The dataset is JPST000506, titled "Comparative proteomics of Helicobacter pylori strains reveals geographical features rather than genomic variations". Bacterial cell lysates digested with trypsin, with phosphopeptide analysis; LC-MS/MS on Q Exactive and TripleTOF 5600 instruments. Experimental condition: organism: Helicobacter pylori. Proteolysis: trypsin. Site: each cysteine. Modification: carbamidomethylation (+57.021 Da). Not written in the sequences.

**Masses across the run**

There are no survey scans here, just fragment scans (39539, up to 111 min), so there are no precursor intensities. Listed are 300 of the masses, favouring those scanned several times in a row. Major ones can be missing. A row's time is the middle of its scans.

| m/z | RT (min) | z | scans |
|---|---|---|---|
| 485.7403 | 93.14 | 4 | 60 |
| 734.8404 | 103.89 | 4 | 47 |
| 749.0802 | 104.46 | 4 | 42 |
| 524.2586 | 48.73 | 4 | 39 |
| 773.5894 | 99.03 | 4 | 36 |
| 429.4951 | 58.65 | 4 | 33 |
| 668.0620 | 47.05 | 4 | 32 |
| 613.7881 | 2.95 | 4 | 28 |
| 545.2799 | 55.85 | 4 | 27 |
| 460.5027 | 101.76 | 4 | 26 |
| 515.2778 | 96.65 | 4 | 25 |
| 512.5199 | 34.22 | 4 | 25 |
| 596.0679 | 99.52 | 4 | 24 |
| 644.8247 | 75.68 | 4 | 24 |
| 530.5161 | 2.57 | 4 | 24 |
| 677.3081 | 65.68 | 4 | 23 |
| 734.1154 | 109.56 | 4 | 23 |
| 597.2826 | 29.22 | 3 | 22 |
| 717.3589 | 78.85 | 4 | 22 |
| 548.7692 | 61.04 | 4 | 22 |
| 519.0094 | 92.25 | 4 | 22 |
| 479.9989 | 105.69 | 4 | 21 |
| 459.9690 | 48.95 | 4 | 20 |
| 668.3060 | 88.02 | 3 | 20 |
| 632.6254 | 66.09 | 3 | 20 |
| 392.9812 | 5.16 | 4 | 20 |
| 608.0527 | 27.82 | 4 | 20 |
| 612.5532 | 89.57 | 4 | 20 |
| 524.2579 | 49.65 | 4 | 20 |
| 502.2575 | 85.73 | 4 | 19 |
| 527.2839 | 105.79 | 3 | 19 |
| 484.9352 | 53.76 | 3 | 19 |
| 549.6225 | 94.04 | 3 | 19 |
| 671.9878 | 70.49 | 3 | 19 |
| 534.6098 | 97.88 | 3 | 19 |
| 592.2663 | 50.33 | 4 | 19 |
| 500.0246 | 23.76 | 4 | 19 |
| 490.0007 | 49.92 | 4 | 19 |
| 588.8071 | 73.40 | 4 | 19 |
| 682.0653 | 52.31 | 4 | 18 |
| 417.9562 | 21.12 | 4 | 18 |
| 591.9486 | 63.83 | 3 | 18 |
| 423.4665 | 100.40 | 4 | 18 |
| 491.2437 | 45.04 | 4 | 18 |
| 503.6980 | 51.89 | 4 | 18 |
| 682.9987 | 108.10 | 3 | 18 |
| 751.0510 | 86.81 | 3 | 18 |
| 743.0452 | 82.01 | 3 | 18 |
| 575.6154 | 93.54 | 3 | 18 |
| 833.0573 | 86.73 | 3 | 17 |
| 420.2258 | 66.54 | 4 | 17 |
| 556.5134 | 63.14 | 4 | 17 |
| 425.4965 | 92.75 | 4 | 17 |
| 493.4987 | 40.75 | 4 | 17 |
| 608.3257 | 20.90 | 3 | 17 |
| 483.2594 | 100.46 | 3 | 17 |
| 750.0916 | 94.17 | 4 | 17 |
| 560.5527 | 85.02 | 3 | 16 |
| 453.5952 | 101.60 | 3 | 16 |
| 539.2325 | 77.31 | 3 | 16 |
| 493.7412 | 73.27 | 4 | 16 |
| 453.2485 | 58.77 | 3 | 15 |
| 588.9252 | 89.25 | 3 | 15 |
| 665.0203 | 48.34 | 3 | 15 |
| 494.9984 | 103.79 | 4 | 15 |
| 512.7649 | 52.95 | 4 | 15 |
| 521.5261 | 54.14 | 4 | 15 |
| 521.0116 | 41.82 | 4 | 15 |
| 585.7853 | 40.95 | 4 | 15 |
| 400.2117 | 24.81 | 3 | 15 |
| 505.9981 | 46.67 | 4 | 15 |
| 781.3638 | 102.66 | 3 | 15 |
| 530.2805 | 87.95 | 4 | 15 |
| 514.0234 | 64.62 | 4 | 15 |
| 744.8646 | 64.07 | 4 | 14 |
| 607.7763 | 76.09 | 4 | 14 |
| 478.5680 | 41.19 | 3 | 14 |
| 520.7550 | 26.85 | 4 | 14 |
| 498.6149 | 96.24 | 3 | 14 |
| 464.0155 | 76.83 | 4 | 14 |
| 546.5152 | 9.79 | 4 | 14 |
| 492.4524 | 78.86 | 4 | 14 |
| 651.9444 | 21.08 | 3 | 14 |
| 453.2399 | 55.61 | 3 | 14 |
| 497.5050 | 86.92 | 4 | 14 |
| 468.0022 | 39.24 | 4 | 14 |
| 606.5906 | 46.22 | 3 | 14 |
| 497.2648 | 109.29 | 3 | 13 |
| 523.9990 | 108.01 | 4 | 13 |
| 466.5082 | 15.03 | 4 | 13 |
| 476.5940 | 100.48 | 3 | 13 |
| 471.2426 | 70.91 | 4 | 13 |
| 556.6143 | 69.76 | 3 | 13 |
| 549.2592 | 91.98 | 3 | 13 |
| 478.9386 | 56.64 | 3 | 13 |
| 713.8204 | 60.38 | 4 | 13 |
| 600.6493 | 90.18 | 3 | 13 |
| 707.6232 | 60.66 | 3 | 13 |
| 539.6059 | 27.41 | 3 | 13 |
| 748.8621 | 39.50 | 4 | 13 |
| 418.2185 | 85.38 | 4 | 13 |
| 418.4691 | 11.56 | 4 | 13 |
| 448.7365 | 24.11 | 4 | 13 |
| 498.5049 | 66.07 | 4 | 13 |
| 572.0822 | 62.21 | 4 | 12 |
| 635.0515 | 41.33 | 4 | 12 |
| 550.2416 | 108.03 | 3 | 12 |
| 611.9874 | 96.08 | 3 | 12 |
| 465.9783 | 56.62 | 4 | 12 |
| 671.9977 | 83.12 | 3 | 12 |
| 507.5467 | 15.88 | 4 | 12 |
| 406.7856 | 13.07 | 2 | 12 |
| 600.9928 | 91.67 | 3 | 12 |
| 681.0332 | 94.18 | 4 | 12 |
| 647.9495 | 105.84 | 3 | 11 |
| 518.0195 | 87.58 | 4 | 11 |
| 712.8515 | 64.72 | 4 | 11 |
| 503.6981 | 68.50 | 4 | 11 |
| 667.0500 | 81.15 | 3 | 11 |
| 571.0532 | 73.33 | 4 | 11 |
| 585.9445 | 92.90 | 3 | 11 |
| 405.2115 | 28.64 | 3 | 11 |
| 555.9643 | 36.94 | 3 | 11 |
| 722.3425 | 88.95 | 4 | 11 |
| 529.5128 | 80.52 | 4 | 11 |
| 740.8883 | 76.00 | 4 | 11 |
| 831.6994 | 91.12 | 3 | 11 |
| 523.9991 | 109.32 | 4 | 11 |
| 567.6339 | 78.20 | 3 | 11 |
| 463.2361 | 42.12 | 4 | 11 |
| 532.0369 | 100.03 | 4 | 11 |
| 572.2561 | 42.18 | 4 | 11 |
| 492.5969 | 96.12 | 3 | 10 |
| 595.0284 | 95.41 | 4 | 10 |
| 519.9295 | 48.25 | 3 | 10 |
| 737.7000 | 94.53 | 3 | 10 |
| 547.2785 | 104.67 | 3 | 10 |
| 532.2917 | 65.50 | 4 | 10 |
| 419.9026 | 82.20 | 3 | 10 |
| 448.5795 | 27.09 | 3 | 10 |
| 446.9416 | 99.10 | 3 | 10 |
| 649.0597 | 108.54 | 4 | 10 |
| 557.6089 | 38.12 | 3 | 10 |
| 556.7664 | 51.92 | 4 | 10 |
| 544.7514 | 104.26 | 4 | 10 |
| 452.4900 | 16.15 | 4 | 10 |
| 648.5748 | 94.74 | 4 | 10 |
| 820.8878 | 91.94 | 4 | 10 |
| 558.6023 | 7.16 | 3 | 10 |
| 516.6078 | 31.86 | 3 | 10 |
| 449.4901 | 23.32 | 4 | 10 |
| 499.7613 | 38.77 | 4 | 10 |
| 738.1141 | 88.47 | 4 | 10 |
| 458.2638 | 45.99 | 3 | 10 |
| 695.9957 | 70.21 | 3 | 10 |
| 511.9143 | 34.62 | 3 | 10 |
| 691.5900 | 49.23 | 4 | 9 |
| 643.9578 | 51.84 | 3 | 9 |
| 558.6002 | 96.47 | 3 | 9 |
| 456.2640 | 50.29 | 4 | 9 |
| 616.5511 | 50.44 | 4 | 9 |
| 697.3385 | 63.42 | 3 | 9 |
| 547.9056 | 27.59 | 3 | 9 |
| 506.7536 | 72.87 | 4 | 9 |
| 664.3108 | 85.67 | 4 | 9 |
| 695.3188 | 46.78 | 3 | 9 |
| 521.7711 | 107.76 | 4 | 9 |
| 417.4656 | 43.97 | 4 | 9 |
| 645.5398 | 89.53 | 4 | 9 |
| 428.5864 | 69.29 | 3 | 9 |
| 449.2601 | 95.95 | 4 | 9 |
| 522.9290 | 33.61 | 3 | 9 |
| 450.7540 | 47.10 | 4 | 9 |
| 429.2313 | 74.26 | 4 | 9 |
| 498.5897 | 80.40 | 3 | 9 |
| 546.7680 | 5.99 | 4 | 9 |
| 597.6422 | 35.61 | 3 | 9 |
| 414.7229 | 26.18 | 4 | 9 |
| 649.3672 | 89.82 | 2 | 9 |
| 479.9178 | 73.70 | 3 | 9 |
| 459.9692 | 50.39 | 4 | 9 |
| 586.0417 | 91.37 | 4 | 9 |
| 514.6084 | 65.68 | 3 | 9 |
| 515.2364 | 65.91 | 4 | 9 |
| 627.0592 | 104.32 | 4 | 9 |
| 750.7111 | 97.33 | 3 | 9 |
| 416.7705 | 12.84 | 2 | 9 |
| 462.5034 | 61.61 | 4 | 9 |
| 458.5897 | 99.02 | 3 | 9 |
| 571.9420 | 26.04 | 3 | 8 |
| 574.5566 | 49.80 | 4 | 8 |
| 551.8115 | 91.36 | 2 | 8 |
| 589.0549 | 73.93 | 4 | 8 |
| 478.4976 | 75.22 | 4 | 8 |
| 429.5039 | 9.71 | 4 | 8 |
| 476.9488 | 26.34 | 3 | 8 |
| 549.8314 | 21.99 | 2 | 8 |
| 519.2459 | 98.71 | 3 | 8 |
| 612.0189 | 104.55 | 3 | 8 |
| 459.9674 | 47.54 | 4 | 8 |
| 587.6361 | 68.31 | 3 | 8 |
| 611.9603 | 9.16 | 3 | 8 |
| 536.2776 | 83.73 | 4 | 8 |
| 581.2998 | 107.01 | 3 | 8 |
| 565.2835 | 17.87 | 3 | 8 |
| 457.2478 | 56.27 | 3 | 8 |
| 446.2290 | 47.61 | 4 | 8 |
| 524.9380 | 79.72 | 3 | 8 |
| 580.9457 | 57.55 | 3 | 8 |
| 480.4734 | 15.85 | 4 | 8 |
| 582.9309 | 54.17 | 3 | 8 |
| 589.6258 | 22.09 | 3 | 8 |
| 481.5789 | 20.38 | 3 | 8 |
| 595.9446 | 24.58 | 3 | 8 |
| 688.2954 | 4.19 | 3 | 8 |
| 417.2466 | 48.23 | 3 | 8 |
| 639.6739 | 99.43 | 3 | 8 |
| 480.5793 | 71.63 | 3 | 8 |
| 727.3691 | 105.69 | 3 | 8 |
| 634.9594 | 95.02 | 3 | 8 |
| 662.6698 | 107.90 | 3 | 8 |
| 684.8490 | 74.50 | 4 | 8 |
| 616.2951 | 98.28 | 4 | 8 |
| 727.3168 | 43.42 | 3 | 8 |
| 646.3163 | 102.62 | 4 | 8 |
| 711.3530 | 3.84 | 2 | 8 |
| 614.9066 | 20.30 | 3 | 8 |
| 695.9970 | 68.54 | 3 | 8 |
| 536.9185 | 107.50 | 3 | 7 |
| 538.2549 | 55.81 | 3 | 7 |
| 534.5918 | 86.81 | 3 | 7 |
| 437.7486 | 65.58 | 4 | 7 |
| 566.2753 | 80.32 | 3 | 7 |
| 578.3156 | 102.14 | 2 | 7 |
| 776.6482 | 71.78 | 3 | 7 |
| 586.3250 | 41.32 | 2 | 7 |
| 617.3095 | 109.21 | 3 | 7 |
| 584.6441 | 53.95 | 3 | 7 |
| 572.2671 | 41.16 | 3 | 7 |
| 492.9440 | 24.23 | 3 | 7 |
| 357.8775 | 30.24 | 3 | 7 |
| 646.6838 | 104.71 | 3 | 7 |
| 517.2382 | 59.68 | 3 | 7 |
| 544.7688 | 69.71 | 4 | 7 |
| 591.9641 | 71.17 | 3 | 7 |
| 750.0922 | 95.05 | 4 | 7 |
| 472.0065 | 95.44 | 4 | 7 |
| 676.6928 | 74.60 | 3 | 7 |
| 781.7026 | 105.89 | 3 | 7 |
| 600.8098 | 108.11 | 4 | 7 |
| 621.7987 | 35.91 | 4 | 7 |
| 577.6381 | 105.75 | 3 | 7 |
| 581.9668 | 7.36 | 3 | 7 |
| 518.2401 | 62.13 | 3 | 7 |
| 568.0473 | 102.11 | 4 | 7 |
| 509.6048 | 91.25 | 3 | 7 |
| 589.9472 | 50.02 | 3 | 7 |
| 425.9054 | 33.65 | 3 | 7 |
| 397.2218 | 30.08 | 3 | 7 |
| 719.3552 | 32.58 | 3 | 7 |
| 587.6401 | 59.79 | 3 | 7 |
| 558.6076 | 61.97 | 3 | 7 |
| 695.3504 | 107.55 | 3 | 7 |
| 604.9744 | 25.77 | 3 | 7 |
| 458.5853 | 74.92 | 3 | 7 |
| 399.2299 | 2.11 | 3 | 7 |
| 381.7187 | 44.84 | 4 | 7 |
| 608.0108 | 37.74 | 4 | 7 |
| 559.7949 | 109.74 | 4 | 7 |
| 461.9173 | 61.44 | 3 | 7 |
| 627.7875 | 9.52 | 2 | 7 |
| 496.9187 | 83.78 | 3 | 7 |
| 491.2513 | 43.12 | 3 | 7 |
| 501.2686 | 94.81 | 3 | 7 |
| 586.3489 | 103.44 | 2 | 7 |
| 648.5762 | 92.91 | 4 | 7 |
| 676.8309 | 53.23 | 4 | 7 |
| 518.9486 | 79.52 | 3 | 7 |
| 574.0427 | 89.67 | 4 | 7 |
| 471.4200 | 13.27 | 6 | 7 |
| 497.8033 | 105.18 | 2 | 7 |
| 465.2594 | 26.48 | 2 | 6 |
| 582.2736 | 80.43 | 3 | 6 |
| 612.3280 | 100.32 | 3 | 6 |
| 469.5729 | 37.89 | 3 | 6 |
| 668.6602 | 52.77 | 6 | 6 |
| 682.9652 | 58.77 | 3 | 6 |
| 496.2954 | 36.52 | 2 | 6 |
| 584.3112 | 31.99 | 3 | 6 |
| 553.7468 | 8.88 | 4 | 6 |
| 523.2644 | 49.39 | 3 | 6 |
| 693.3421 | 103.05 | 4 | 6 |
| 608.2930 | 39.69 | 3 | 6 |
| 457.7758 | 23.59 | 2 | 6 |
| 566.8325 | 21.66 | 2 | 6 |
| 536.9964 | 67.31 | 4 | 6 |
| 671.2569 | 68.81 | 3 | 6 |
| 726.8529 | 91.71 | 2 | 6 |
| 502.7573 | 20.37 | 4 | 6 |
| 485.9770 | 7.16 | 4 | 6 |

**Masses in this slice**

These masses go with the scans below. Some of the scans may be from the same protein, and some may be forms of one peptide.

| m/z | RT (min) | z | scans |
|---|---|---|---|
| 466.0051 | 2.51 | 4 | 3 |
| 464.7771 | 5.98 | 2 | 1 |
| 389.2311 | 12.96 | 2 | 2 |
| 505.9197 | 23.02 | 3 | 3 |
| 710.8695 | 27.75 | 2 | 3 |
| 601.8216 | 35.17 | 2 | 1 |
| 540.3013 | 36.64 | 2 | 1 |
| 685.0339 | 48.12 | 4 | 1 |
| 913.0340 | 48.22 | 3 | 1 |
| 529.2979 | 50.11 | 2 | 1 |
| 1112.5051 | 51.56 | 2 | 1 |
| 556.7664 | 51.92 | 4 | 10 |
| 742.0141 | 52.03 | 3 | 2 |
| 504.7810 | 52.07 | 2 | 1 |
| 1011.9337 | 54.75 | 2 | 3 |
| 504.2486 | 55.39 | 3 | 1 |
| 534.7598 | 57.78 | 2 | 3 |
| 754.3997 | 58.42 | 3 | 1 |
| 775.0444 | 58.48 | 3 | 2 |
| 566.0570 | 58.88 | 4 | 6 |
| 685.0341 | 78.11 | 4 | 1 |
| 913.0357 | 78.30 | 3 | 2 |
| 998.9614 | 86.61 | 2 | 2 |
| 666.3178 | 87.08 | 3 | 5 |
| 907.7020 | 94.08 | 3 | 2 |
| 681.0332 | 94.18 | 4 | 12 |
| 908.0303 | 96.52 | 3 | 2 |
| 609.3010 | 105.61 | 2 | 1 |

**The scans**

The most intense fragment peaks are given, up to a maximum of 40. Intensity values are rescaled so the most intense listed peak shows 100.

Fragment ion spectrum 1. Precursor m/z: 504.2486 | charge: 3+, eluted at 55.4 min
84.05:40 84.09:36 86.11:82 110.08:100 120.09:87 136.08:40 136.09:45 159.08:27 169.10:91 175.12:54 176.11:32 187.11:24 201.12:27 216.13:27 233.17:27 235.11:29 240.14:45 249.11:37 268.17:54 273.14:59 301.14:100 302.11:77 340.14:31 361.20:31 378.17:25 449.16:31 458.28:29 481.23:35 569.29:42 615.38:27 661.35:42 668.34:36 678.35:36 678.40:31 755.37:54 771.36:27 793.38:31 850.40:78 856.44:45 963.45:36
Annotated peaks:
175.12,y1
678.35,y6
793.38,y7
850.40,y8
661.35,y6-NH3
187.11,a2
Peptide call: VDADFLGDGFGNKR, probability 0.90
From: Mechanosensitive ion channel family protein (AM496_00570, A0ABD4B8D3)

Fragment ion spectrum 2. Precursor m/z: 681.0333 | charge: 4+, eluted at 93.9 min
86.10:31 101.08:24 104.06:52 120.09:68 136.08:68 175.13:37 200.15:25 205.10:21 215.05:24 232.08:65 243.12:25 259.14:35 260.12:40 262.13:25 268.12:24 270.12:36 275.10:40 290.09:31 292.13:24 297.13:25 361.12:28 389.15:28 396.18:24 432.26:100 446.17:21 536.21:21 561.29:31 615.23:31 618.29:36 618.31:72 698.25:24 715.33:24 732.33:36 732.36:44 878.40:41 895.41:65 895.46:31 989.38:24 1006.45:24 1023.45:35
Annotated peaks:
432.26,y4
561.29,y5
618.31,y6
732.36,y7
895.41,y8
1023.45,y9
232.08,b2
361.12,b3
259.14,y2-NH3
715.33,y7-NH3
878.40,y8-NH3
1006.45,y9-NH3
389.15,internal EMQ
Peptide call: ACEMQNGGGCFNLGAMQYNGEGVTR, probability 0.90
From: a variant or close relative of Putative beta-lactamase HcpC (hcpC, O25728)

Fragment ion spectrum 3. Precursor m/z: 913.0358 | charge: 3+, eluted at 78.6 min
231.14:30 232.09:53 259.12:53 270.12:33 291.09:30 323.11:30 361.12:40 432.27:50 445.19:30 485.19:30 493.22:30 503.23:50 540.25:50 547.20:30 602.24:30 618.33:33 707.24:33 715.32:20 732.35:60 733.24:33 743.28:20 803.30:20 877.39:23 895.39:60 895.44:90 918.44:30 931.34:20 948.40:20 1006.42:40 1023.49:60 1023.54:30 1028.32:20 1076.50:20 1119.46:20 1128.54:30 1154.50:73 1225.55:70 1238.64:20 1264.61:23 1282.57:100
Compared with scan 2, this peptide measures about 15.98 Da heavier. Recurring here: that scan's b3, y4 and y7.
Annotated peaks:
432.27,y4
618.33,y6
732.35,y7
895.44,y8
1023.49,y9
1154.50,y10
1225.55,y11
1282.57,y12
361.12,b3
715.32,y7-NH3
877.39,y8-H2O
503.23,y9-H2O²⁺
1264.61,y12-H2O
733.24,b6-NH3
743.28,b7-CH4SO
Peptide call: ACEM(ox)QNGGGCFNLGAMQYNGEGVTR, probability 0.90
From: a variant or close relative of Putative beta-lactamase HcpC (hcpC, O25728)

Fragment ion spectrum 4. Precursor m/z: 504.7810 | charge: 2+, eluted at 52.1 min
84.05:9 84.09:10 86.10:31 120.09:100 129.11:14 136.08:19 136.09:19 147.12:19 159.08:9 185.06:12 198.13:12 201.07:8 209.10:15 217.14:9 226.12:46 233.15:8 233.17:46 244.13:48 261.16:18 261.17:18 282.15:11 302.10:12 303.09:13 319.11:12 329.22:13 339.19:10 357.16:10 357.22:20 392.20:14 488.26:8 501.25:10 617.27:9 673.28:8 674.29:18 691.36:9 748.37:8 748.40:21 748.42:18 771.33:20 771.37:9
Annotated peaks:
392.20,y3
691.36,y6
261.16,b2
748.40,b7
244.13,y2-NH3
488.26,y4-NH3
233.17,a2
357.22,internal LGSV
Peptide call: FLGSVLMNK, probability 0.99
From: Putative glucose/galactose transporter (gluP, O25788)

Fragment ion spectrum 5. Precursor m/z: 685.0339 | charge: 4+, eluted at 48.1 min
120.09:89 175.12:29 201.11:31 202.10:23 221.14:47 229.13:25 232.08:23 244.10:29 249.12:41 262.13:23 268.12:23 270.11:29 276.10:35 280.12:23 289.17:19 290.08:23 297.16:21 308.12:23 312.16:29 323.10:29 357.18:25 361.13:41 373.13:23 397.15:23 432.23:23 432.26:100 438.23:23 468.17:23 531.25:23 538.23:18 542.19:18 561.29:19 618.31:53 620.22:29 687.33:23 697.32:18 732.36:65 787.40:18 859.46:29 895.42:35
The same neutral mass as scan 3, in a different charge state, but 30 min earlier. A modification may sit on another residue here, which would move the fragments between the two sites. Recurring here: that scan's b3, y4, y7 and y8.
Annotated peaks:
175.12,y1
432.26,y4
561.29,y5
618.31,y6
732.36,y7
895.42,y8
232.08,b2
361.13,b3
620.22,b5
697.32,y13-H2O²⁺
276.10,internal GAM(ox)
432.23,internal FNLG
Peptide call: ACEMQNGGGCFNLGAM(ox)QYNGEGVTR, probability 0.75; or ACEM(ox)QNGGGCFNLGAMQYNGEGVTR, probability 0.15
The doubt is over which residue is modified.
From: a variant or close relative of Putative beta-lactamase HcpC (hcpC, O25728)

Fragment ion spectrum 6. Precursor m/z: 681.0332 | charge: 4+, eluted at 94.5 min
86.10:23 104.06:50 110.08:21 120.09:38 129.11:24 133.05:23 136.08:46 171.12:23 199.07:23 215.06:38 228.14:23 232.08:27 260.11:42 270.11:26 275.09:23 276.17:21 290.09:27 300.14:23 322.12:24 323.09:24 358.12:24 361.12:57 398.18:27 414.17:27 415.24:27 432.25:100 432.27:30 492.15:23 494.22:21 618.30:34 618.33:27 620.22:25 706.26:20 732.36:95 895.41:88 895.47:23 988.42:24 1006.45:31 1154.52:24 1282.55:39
The same precursor as scan 2. The peaks in common include that scan's b2, b3, y4, y7 and y8.
Annotated peaks:
276.17,y2
432.25,y4
618.33,y6
732.36,y7
895.41,y8
1154.52,y10
1282.55,y12
232.08,b2
361.12,b3
492.15,b4
620.22,b5
415.24,y4-NH3
1006.45,y9-NH3
129.11,immonium R
Peptide call: ACEMQNGGGCFNLGAMQYNGEGVTR, probability 0.90
From: a variant or close relative of Putative beta-lactamase HcpC (hcpC, O25728)

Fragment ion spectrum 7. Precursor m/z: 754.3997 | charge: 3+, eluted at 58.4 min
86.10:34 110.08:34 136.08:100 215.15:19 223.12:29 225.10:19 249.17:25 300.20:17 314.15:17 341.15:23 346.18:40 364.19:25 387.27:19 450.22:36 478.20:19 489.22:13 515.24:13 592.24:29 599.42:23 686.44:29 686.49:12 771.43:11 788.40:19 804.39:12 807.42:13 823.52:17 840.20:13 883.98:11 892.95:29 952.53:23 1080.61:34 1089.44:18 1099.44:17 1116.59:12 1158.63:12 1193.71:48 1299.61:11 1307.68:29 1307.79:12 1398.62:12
Annotated peaks:
387.27,y3
599.42,y5
686.44,y6
823.52,y7
952.53,y8
1080.61,y9
1193.71,y10
1307.79,y11
892.95,y16²⁺
364.19,b3
788.40,b14²⁺
807.42,y14-NH3²⁺
883.98,y16-H2O²⁺
346.18,b3-H2O
341.15,internal PGEG
478.20,internal PGEGH
592.24,internal PGEGHN
Peptide call: ISYIPGEGHNLQEHSIVLVR, probability 0.99
From: Small ribosomal subunit protein uS12 (rpsL, P0A0X4)

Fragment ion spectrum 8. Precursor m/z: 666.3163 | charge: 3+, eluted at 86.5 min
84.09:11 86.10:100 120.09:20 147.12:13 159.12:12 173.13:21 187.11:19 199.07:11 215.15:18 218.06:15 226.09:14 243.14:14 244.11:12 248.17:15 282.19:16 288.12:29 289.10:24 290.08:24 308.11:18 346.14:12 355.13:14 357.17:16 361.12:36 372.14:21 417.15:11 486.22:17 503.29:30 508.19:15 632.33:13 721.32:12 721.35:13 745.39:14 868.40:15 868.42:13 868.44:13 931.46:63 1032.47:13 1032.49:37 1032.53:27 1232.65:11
Annotated peaks:
147.12,y1
248.17,y2
721.35,y6
868.42,y7
Peptide call: GAICGATSNPSLFCEAITK, probability 0.60
From: Transaldolase (tal, A0AAE7P948), if the peptide is right
Probably co-isolated: VSITGELENEIK/2 at m/z 666.35, with y4 503.29, y5 632.33, y9 1032.53, y11 1232.65

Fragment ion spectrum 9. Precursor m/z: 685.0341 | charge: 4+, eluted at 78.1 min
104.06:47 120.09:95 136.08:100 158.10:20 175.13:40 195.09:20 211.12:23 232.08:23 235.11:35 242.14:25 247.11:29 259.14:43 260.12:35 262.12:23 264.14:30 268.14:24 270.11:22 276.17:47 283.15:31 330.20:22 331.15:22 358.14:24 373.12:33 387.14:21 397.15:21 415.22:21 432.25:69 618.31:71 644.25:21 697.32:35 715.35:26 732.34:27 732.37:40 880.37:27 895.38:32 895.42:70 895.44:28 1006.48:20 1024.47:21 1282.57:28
Compared with scan 2, this peptide measures about 16.00 Da heavier. Recurring here: that scan's b2, y4, y6, y7 and y8.
Annotated peaks:
276.17,y2
432.25,y4
618.31,y6
732.37,y7
895.42,y8
1282.57,y12
232.08,b2
259.14,y2-NH3
415.22,y4-NH3
715.35,y7-NH3
1006.48,y9-NH3
Peptide call: ACEM(ox)QNGGGCFNLGAMQYNGEGVTR, probability 0.80; or ACEMQNGGGCFNLGAM(ox)QYNGEGVTR, probability 0.10
The doubt is over which residue is modified.
From: a variant or close relative of Putative beta-lactamase HcpC (hcpC, O25728)

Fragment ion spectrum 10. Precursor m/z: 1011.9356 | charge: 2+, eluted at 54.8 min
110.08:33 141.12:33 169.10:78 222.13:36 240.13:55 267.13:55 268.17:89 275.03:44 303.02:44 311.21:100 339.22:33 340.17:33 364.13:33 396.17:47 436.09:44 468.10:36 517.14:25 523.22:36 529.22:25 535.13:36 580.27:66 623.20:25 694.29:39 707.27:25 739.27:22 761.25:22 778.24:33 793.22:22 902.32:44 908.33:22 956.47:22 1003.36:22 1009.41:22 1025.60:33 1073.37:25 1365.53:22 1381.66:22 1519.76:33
Annotated peaks: nothing assigned
Peptide call: unknown

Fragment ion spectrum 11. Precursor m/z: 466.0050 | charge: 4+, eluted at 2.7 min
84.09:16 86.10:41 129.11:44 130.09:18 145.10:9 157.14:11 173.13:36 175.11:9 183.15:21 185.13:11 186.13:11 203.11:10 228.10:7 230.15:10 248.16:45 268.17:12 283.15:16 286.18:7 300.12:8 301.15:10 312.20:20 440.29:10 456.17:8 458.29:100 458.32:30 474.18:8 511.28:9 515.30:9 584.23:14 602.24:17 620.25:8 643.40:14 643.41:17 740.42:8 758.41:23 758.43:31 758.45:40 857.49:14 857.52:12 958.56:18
Annotated peaks: nothing assigned
Peptide call: not identified

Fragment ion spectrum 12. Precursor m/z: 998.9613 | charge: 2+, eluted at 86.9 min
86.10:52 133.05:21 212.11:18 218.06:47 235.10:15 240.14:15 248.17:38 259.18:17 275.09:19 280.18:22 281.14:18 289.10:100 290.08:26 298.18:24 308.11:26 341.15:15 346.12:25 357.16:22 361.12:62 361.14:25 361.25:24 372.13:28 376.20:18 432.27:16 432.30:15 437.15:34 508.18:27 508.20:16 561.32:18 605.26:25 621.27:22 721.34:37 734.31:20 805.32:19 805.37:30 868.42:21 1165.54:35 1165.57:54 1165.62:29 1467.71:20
Annotated peaks:
248.17,y2
361.25,y3
432.27,y4
561.32,y5
721.34,y6
868.42,y7
1165.57,y10
1467.71,y13
298.18,internal PSL
437.15,internal FCE
508.18,internal FCEA
734.31,internal PSLFCE
Peptide call: GAICGATSNPSLFCEAITK, probability 0.90
From: Transaldolase (tal, A0AAE7P948)

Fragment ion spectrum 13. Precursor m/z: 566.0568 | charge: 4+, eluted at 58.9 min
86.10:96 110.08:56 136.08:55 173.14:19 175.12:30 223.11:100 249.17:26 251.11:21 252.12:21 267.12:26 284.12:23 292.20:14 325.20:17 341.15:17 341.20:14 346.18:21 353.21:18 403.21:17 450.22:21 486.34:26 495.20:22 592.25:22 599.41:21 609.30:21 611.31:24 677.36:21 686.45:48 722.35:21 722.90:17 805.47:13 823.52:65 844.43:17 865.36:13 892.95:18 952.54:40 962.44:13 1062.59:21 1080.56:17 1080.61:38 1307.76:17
Same neutral mass as scan 7, at another charge. Recurring here: scan 7's y5, y6, y7, y8, y9, y11 and y16²⁺.
Annotated peaks:
175.12,y1
486.34,y4
599.41,y5
686.45,y6
823.52,y7
952.54,y8
1080.61,y9
1307.76,y11
722.90,y12²⁺
844.43,y15²⁺
892.95,y16²⁺
1062.59,y9-H2O
346.18,b3-H2O
284.12,internal PGE
341.15,internal PGEG
592.25,internal PGEGHN
Peptide call: ISYIPGEGHNLQEHSIVLVR, probability 0.99
From: Small ribosomal subunit protein uS12 (rpsL, P0A0X4)

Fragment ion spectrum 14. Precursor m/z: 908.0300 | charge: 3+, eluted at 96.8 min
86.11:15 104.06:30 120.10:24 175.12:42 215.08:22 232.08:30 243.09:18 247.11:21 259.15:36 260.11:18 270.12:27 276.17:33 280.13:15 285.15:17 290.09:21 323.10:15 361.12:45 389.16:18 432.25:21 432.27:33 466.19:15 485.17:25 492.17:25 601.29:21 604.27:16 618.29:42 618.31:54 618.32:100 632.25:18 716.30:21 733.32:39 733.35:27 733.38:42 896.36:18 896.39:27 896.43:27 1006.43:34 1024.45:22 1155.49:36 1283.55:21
Relative to scan 2, this peptide measures about 0.96 Da heavier. Recurring here: scan 2's b2, b3 and y6.
Annotated peaks:
175.12,y1
276.17,y2
432.25,y4
618.32,y6
733.35,y7
896.43,y8
1024.45,y9
1155.49,y10
1283.55,y12
232.08,b2
361.12,b3
492.17,b4
259.15,y2-NH3
601.29,y6-NH3
716.30,y7-NH3
1006.43,y9-H2O
260.11,internal MQ
Peptide call: ACEMQNGGGCFNLGAMQYN(deam)GEGVTR, probability 0.99
From: a variant or close relative of Putative beta-lactamase HcpC (hcpC, O25728)

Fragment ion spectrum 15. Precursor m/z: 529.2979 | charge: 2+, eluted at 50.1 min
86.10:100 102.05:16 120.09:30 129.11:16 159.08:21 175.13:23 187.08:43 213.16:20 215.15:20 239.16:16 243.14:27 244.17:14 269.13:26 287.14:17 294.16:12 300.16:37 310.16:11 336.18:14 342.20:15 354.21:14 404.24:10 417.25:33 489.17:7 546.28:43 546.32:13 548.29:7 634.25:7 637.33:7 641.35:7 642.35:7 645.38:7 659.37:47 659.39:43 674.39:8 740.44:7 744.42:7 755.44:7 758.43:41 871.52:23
Annotated peaks:
175.13,y1
417.25,y3
546.28,y4
659.37,y5
758.43,y6
871.52,y7
187.08,b2
300.16,b3
641.35,b6
287.14,y2-NH3
642.35,y5-NH3
740.44,y6-H2O
159.08,a2
213.16,internal LV
243.14,internal EL
342.20,internal ELV
102.05,immonium E
Peptide call: GELVLEIER, probability 0.99
From: Zinc metalloprotease (rseP, A0AAE7ARZ2)

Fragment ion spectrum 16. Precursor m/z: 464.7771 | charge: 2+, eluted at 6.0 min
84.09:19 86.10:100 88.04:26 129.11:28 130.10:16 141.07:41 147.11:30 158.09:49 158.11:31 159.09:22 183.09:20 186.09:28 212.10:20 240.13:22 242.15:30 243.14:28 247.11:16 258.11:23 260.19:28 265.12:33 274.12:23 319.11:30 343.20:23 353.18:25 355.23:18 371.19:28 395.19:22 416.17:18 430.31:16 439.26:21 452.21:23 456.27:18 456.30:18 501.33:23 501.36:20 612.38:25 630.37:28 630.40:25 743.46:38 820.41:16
Annotated peaks:
147.11,y1
260.19,y2
430.31,y4
501.33,y5
630.37,y6
743.46,y7
186.09,b2
612.38,y6-H2O
158.09,a2
456.27,p-NH3²⁺
258.11,internal EAG
355.23,internal AGLL
371.19,internal LEAG
Peptide call: NALEAGLLK, probability 0.99
From: Zinc metalloprotease (rseP, A0AAE7ARZ2) (or a close relative)

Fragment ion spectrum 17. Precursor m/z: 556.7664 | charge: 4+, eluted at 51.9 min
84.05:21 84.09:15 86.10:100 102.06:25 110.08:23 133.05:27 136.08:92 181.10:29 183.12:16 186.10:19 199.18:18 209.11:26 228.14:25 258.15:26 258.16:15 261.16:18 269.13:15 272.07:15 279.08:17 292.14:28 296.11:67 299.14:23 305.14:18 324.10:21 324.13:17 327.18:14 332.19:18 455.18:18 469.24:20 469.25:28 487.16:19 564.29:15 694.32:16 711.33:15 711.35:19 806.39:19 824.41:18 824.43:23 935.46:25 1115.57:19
Annotated peaks:
261.16,y2
332.19,y3
469.25,y4
711.35,y6
824.43,y7
1115.57,y9
258.15,b3
694.32,y6-NH3
935.46,y8-NH3
711.33,y11-NH3²⁺
487.16,internal CYY
133.05,immonium C(cam)
Peptide call: SGIINATECYYQINQHANK, probability 0.90
From: Transaldolase (tal, A0AAE7P948)

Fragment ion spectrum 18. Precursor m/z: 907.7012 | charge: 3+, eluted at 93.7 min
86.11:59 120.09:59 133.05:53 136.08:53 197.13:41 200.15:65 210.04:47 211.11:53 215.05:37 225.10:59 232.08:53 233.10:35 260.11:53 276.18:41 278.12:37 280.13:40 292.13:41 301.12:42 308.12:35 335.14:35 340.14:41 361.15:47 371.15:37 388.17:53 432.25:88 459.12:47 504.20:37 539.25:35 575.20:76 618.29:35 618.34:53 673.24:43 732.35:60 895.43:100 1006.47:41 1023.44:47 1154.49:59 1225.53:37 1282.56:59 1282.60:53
Same neutral mass as scan 6, at another charge. The peaks in common include that scan's b2, y2, y4, y6, y7 and y10.
Annotated peaks:
276.18,y2
432.25,y4
618.34,y6
732.35,y7
895.43,y8
1154.49,y10
1225.53,y11
1282.60,y12
232.08,b2
1006.47,y9-NH3
388.17,internal GAMQ
Peptide call: ACEMQNGGGCFNLGAMQYNGEGVTR, probability 0.90
From: a variant or close relative of Putative beta-lactamase HcpC (hcpC, O25728)

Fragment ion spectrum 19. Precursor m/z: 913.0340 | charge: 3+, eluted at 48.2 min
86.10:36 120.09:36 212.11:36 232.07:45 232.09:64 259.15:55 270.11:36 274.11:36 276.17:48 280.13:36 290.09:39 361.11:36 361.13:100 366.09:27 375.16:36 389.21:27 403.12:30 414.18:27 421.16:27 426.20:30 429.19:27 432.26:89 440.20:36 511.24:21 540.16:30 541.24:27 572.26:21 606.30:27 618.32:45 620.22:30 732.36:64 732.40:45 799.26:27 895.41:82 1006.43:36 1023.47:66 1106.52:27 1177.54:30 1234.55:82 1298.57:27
Same precursor as scan 3, but 30 min earlier. A modification may sit on another residue here, which would move the fragments between the two sites. Recurring here: that scan's b3, y4, y6, y7 and y9.
Annotated peaks:
276.17,y2
432.26,y4
618.32,y6
732.36,y7
895.41,y8
1023.47,y9
1298.57,y12
232.07,b2
361.13,b3
620.22,b5
259.15,y2-NH3
1006.43,y9-NH3
1106.52,y10-CH4SO
1177.54,y11-CH4SO
Peptide call: ACEMQNGGGCFNLGAM(ox)QYNGEGVTR, probability 0.90
From: a variant or close relative of Putative beta-lactamase HcpC (hcpC, O25728)

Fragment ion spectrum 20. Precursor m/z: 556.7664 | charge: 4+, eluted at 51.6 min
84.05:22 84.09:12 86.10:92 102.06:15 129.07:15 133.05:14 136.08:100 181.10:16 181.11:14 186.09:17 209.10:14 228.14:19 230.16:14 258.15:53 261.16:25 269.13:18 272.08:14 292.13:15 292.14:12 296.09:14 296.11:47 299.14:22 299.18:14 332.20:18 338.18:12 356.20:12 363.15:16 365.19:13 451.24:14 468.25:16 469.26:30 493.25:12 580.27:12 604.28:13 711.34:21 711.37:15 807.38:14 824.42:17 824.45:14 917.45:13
The same precursor as scan 17 and at about the same time. Shared peaks include that scan's b3, y2, y3, y4 and y6.
Annotated peaks:
261.16,y2
332.20,y3
469.26,y4
711.37,y6
824.45,y7
258.15,b3
468.25,b5-NH3
230.16,a3
356.20,internal QIN
493.25,internal INQH
136.08,immonium Y
Peptide call: SGIINATECYYQINQHANK, probability 0.90
From: Transaldolase (tal, A0AAE7P948)

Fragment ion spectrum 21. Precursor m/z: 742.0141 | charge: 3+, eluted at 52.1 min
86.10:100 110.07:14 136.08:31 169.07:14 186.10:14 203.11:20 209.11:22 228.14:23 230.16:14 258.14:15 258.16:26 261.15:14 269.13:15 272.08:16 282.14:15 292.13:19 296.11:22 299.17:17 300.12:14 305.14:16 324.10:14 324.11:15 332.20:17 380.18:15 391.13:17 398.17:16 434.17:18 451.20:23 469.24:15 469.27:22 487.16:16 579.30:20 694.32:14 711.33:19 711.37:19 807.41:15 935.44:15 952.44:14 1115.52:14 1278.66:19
The same neutral mass as scan 17, in a different charge state and at about the same time. Shared peaks include that scan's b3, y3 and y4.
Annotated peaks:
261.15,y2
332.20,y3
469.24,y4
299.17,y5²⁺
711.37,y6
1115.52,y9
1278.66,y10
258.14,b3
694.32,y6-NH3
807.41,y7-NH3
935.44,y8-NH3
711.33,y11-NH3²⁺
391.13,internal TEC
451.20,internal NQHA
487.16,internal CYY
Peptide call: SGIINATECYYQINQHANK, probability 0.90
From: Transaldolase (tal, A0AAE7P948)

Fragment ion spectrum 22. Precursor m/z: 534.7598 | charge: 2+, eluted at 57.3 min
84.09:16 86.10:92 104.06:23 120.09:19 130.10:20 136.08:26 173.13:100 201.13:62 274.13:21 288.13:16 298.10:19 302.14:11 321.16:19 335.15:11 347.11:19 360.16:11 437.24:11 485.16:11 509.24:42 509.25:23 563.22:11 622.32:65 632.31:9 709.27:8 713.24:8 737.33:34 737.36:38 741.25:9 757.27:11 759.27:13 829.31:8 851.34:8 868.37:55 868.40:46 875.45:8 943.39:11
Annotated peaks:
509.25,y4
622.32,y5
737.36,y6
868.40,y7
201.13,b2
321.16,y2-NH3
851.34,y7-NH3
173.13,a2
360.16,internal LMD
Peptide call: SLMDLGNYR, probability 0.99
From: Small ribosomal subunit protein uS13 (rpsM, P56020)

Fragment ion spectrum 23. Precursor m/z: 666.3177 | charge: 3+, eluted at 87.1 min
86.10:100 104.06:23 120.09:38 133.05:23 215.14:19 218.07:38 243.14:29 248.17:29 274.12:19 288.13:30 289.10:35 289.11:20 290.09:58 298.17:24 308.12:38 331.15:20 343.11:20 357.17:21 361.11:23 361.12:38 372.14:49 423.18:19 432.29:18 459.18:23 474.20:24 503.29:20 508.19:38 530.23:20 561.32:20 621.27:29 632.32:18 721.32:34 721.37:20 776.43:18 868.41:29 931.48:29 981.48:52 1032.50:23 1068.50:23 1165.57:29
The same neutral mass as scan 12, at another charge and at about the same time. The peaks in common include scan 12's y2, y5, y7 and y10.
Annotated peaks:
248.17,y2
432.29,y4
561.32,y5
721.37,y6
868.41,y7
981.48,y8
1068.50,y9
1165.57,y10
459.18,b5
530.23,b6
298.17,internal PSL
361.11,internal CEA
Peptide call: GAICGATSNPSLFCEAITK, probability 0.99
From: Transaldolase (tal, A0AAE7P948)

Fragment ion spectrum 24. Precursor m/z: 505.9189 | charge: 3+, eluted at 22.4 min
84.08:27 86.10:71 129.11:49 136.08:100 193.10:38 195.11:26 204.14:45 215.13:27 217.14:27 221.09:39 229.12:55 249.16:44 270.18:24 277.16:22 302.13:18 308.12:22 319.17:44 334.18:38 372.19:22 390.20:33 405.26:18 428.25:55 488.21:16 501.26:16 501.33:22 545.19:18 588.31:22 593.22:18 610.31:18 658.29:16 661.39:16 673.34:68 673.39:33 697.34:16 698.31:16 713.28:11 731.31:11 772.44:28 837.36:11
Annotated peaks:
204.14,y2
319.17,y3
390.20,y4
610.31,y6
697.34,y7
277.16,b2
334.18,b3
661.39,b6
129.11,y1-H2O
302.13,y3-NH3
372.19,y4-H2O
837.36,y9-H2O
249.16,a2
84.08,immonium K-NH3
Peptide call: IYGVIDASSGYAN(deam)GK, probability 0.90
From: Peptide methionine sulfoxide reductase MsrA/MsrB (msrAB, Q9ZMK8)

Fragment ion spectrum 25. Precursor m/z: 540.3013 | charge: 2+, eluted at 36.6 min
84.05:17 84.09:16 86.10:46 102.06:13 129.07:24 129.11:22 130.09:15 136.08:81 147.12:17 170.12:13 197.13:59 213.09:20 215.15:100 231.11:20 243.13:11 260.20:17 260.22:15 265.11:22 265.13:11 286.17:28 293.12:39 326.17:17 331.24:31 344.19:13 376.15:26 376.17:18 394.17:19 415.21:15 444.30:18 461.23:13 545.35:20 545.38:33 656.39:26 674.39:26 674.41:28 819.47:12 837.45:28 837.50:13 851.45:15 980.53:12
Annotated peaks:
147.12,y1
260.20,y2
331.24,y3
444.30,y4
545.38,y5
674.41,y6
837.45,y7
243.13,b2
130.09,y1-NH3
656.39,y6-H2O
819.47,y7-H2O
215.15,a2
286.17,internal TLA
326.17,internal ETL-H2O
344.19,internal ETL
415.21,internal ETLA
Peptide call: EIYETLALK, probability 0.99
From: Transaldolase (tal, A0AAE7P948)

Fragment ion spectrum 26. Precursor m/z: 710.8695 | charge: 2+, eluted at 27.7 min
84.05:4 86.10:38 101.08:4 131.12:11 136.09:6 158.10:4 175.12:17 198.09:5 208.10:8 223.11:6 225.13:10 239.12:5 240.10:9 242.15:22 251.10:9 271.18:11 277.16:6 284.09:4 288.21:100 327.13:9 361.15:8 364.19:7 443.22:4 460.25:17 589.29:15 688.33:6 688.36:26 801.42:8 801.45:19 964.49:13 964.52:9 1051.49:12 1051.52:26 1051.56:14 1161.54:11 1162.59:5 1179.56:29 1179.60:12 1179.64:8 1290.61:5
Annotated peaks:
175.12,y1
288.21,y2
460.25,y4
589.29,y5
688.36,y6
801.45,y7
964.52,y8
1051.56,y9
1179.60,y10
242.15,b2
158.10,y1-NH3
271.18,y2-NH3
443.22,y4-NH3
1162.59,y10-NH3
1290.61,y11-NH3
225.13,b2-NH3
223.11,internal SY-CO
251.10,internal SY
277.16,internal YL
364.19,internal SYL
Peptide call: IQQSYLVEGDLR, probability 0.99
From: Small ribosomal subunit protein uS13 (rpsM, P56020)

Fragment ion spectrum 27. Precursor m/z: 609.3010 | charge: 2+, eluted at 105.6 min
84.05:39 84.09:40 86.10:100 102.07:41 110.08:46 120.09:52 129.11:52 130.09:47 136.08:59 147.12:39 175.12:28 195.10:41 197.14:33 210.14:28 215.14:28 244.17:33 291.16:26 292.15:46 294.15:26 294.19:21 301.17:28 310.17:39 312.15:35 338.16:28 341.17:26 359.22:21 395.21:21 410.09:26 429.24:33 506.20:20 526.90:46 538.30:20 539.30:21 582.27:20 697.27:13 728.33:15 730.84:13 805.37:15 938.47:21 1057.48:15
Annotated peaks: nothing assigned
Peptide call: unassigned

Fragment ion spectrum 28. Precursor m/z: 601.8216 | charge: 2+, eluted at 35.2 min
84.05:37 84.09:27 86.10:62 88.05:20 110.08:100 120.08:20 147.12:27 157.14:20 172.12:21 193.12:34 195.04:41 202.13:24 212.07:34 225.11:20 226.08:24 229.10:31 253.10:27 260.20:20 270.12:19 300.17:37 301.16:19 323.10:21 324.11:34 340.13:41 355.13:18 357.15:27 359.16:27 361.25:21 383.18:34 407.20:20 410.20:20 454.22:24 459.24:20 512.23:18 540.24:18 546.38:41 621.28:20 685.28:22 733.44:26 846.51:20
Annotated peaks:
147.12,y1
260.20,y2
846.51,y8
357.15,b3
212.07,b2-NH3
340.13,b3-NH3
Peptide call: NNQTSLGEVLK, probability 0.90
From: a variant or close relative of Mechanosensitive ion channel family protein (AM496_00570, A0ABD4B8D3)

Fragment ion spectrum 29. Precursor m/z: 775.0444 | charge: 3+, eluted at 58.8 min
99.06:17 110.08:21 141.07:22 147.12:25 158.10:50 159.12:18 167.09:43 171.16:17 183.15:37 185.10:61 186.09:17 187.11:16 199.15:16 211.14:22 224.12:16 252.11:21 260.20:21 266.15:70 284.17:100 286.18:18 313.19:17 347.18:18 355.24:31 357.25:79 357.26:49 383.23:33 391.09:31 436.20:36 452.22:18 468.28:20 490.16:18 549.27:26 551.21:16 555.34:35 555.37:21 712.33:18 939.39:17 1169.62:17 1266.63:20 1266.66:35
Annotated peaks:
147.12,y1
260.20,y2
357.25,y3
555.34,y5
1169.62,y10
1266.66,y11
186.09,b2
452.22,b5-NH3
286.18,internal SVV
383.23,internal PSVV
391.09,internal CDD
490.16,internal VCDD
549.27,internal PSHNL
712.33,internal PSHNLY
Peptide call: NAPSVVVCDDPSHNLYPTPLK, probability 0.90
From: Aspartate-semialdehyde dehydrogenase (asd, A0AAD1DAR9)

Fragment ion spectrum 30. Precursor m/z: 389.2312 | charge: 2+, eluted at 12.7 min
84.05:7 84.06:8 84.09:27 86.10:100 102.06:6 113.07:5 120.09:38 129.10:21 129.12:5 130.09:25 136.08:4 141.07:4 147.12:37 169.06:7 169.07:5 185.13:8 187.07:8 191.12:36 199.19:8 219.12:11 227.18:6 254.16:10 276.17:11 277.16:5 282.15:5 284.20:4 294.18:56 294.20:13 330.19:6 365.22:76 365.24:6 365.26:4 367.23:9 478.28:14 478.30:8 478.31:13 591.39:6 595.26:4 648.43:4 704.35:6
Annotated peaks:
147.12,y1
294.18,y2
365.22,y3
478.30,y4
591.39,y5
648.43,y6
187.07,b2
129.10,y1-H2O
130.09,y1-NH3
276.17,y2-H2O
277.16,y2-NH3
169.06,b2-H2O
282.15,b3-H2O
284.20,internal GLI
84.05,immonium E-H2O
Peptide call: EGLIAFK, probability 0.99
From: Transaldolase (tal, A0AAE7P948)

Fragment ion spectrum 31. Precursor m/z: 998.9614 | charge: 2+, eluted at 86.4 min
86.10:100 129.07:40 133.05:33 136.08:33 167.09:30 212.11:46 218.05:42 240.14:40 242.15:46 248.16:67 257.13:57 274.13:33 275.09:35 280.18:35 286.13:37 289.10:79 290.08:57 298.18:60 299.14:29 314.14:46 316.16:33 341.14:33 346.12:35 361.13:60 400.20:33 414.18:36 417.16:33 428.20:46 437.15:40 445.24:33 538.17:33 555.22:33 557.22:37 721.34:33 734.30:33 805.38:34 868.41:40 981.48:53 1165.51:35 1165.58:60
Same precursor as scan 12. Shared peaks include that scan's y2, y6, y7 and y10.
Annotated peaks:
248.16,y2
721.34,y6
868.41,y7
981.48,y8
1165.58,y10
129.07,b2
242.15,b3
Peptide call: GAICGATSNPSLFCEAITK, probability 0.90
From: Transaldolase (tal, A0AAE7P948)

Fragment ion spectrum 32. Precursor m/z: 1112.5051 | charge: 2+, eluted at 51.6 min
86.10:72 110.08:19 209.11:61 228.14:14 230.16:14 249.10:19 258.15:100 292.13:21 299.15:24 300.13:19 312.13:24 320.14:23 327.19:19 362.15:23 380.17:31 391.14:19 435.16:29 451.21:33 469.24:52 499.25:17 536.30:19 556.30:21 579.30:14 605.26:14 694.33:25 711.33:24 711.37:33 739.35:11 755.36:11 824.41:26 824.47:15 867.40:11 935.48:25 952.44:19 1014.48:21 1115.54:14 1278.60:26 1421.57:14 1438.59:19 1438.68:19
The same neutral mass as scan 21, in a different charge state. Recurring here: that scan's b3, y4, y6 and y9.
Annotated peaks:
469.24,y4
711.37,y6
824.41,y7
1115.54,y9
1278.60,y10
1438.68,y11
258.15,b3
556.30,b6
694.33,y6-NH3
935.48,y8-NH3
1421.57,y11-NH3
711.33,y11-NH3²⁺
230.16,a3
380.17,internal NQH
Peptide call: SGIINATECYYQINQHANK, probability 0.90
From: Transaldolase (tal, A0AAE7P948)

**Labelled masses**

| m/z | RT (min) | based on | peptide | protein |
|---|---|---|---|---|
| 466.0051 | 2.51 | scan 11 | unknown | - |
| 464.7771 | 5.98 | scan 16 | NALEAGLLK | rseP (or a close relative) |
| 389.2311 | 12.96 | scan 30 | EGLIAFK | tal |
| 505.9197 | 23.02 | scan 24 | IYGVIDASSGYAN(deam)GK | msrAB |
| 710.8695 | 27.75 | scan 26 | IQQSYLVEGDLR | rpsM |
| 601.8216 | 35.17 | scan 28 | NNQTSLGEVLK | a variant or close relative of Mechanosensitive ion channel family protein (A0ABD4B8D3) |
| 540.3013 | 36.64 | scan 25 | EIYETLALK | tal |
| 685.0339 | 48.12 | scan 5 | ACEMQNGGGCFNLGAM(ox)QYNGEGVTR (site uncertain) | a variant or close relative of hcpC |
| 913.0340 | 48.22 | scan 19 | ACEMQNGGGCFNLGAM(ox)QYNGEGVTR | a variant or close relative of hcpC |
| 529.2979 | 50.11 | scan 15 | GELVLEIER | rseP |
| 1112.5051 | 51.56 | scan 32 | SGIINATECYYQINQHANK | tal |
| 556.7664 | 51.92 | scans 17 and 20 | SGIINATECYYQINQHANK | tal |
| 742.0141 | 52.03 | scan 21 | SGIINATECYYQINQHANK | tal |
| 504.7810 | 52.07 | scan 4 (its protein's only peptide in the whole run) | FLGSVLMNK | gluP (rests on one peptide) |
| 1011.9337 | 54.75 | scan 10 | unknown | - |
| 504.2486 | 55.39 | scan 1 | VDADFLGDGFGNKR | Mechanosensitive ion channel family protein (A0ABD4B8D3) |
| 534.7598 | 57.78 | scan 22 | SLMDLGNYR | rpsM |
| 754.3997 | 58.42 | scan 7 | ISYIPGEGHNLQEHSIVLVR | rpsL |
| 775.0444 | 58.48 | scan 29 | NAPSVVVCDDPSHNLYPTPLK | asd |
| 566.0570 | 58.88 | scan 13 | ISYIPGEGHNLQEHSIVLVR | rpsL |
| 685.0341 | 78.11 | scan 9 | ACEM(ox)QNGGGCFNLGAMQYNGEGVTR (site uncertain) | a variant or close relative of hcpC |
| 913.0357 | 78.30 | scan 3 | ACEM(ox)QNGGGCFNLGAMQYNGEGVTR | a variant or close relative of hcpC |
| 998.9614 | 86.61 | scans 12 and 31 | GAICGATSNPSLFCEAITK | tal |
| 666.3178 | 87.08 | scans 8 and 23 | GAICGATSNPSLFCEAITK | tal |
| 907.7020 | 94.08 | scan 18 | ACEMQNGGGCFNLGAMQYNGEGVTR | a variant or close relative of hcpC |
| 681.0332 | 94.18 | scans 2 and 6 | ACEMQNGGGCFNLGAMQYNGEGVTR | a variant or close relative of hcpC |
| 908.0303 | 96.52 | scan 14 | ACEMQNGGGCFNLGAMQYN(deam)GEGVTR | a variant or close relative of hcpC |
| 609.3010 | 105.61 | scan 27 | unknown | - |

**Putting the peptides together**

- Scans 1 and 28: 2 peptides of Mechanosensitive ion channel family protein (AM496_00570, A0ABD4B8D3) or of its close relatives.
- Scans 12, 17, 20, 21, 23, 25, 30, 31 and 32: 4 peptides of Transaldolase (tal, A0AAE7P948). These scans cover residues 27-45, 63-71, 199-217 and 300-306 of its 316 residues. Scan 8 may belong here too.
- Scans 15 and 16: 2 peptides of Zinc metalloprotease (rseP, A0AAE7ARZ2). These scans cover residues 131-139 and 166-174 of its 348 residues. 1 of the peptides could also come from a close relative.
- Scans 22 and 26: 2 peptides of Small ribosomal subunit protein uS13 (rpsM, P56020). These scans cover residues 60-71 and 80-88 of its 120 residues.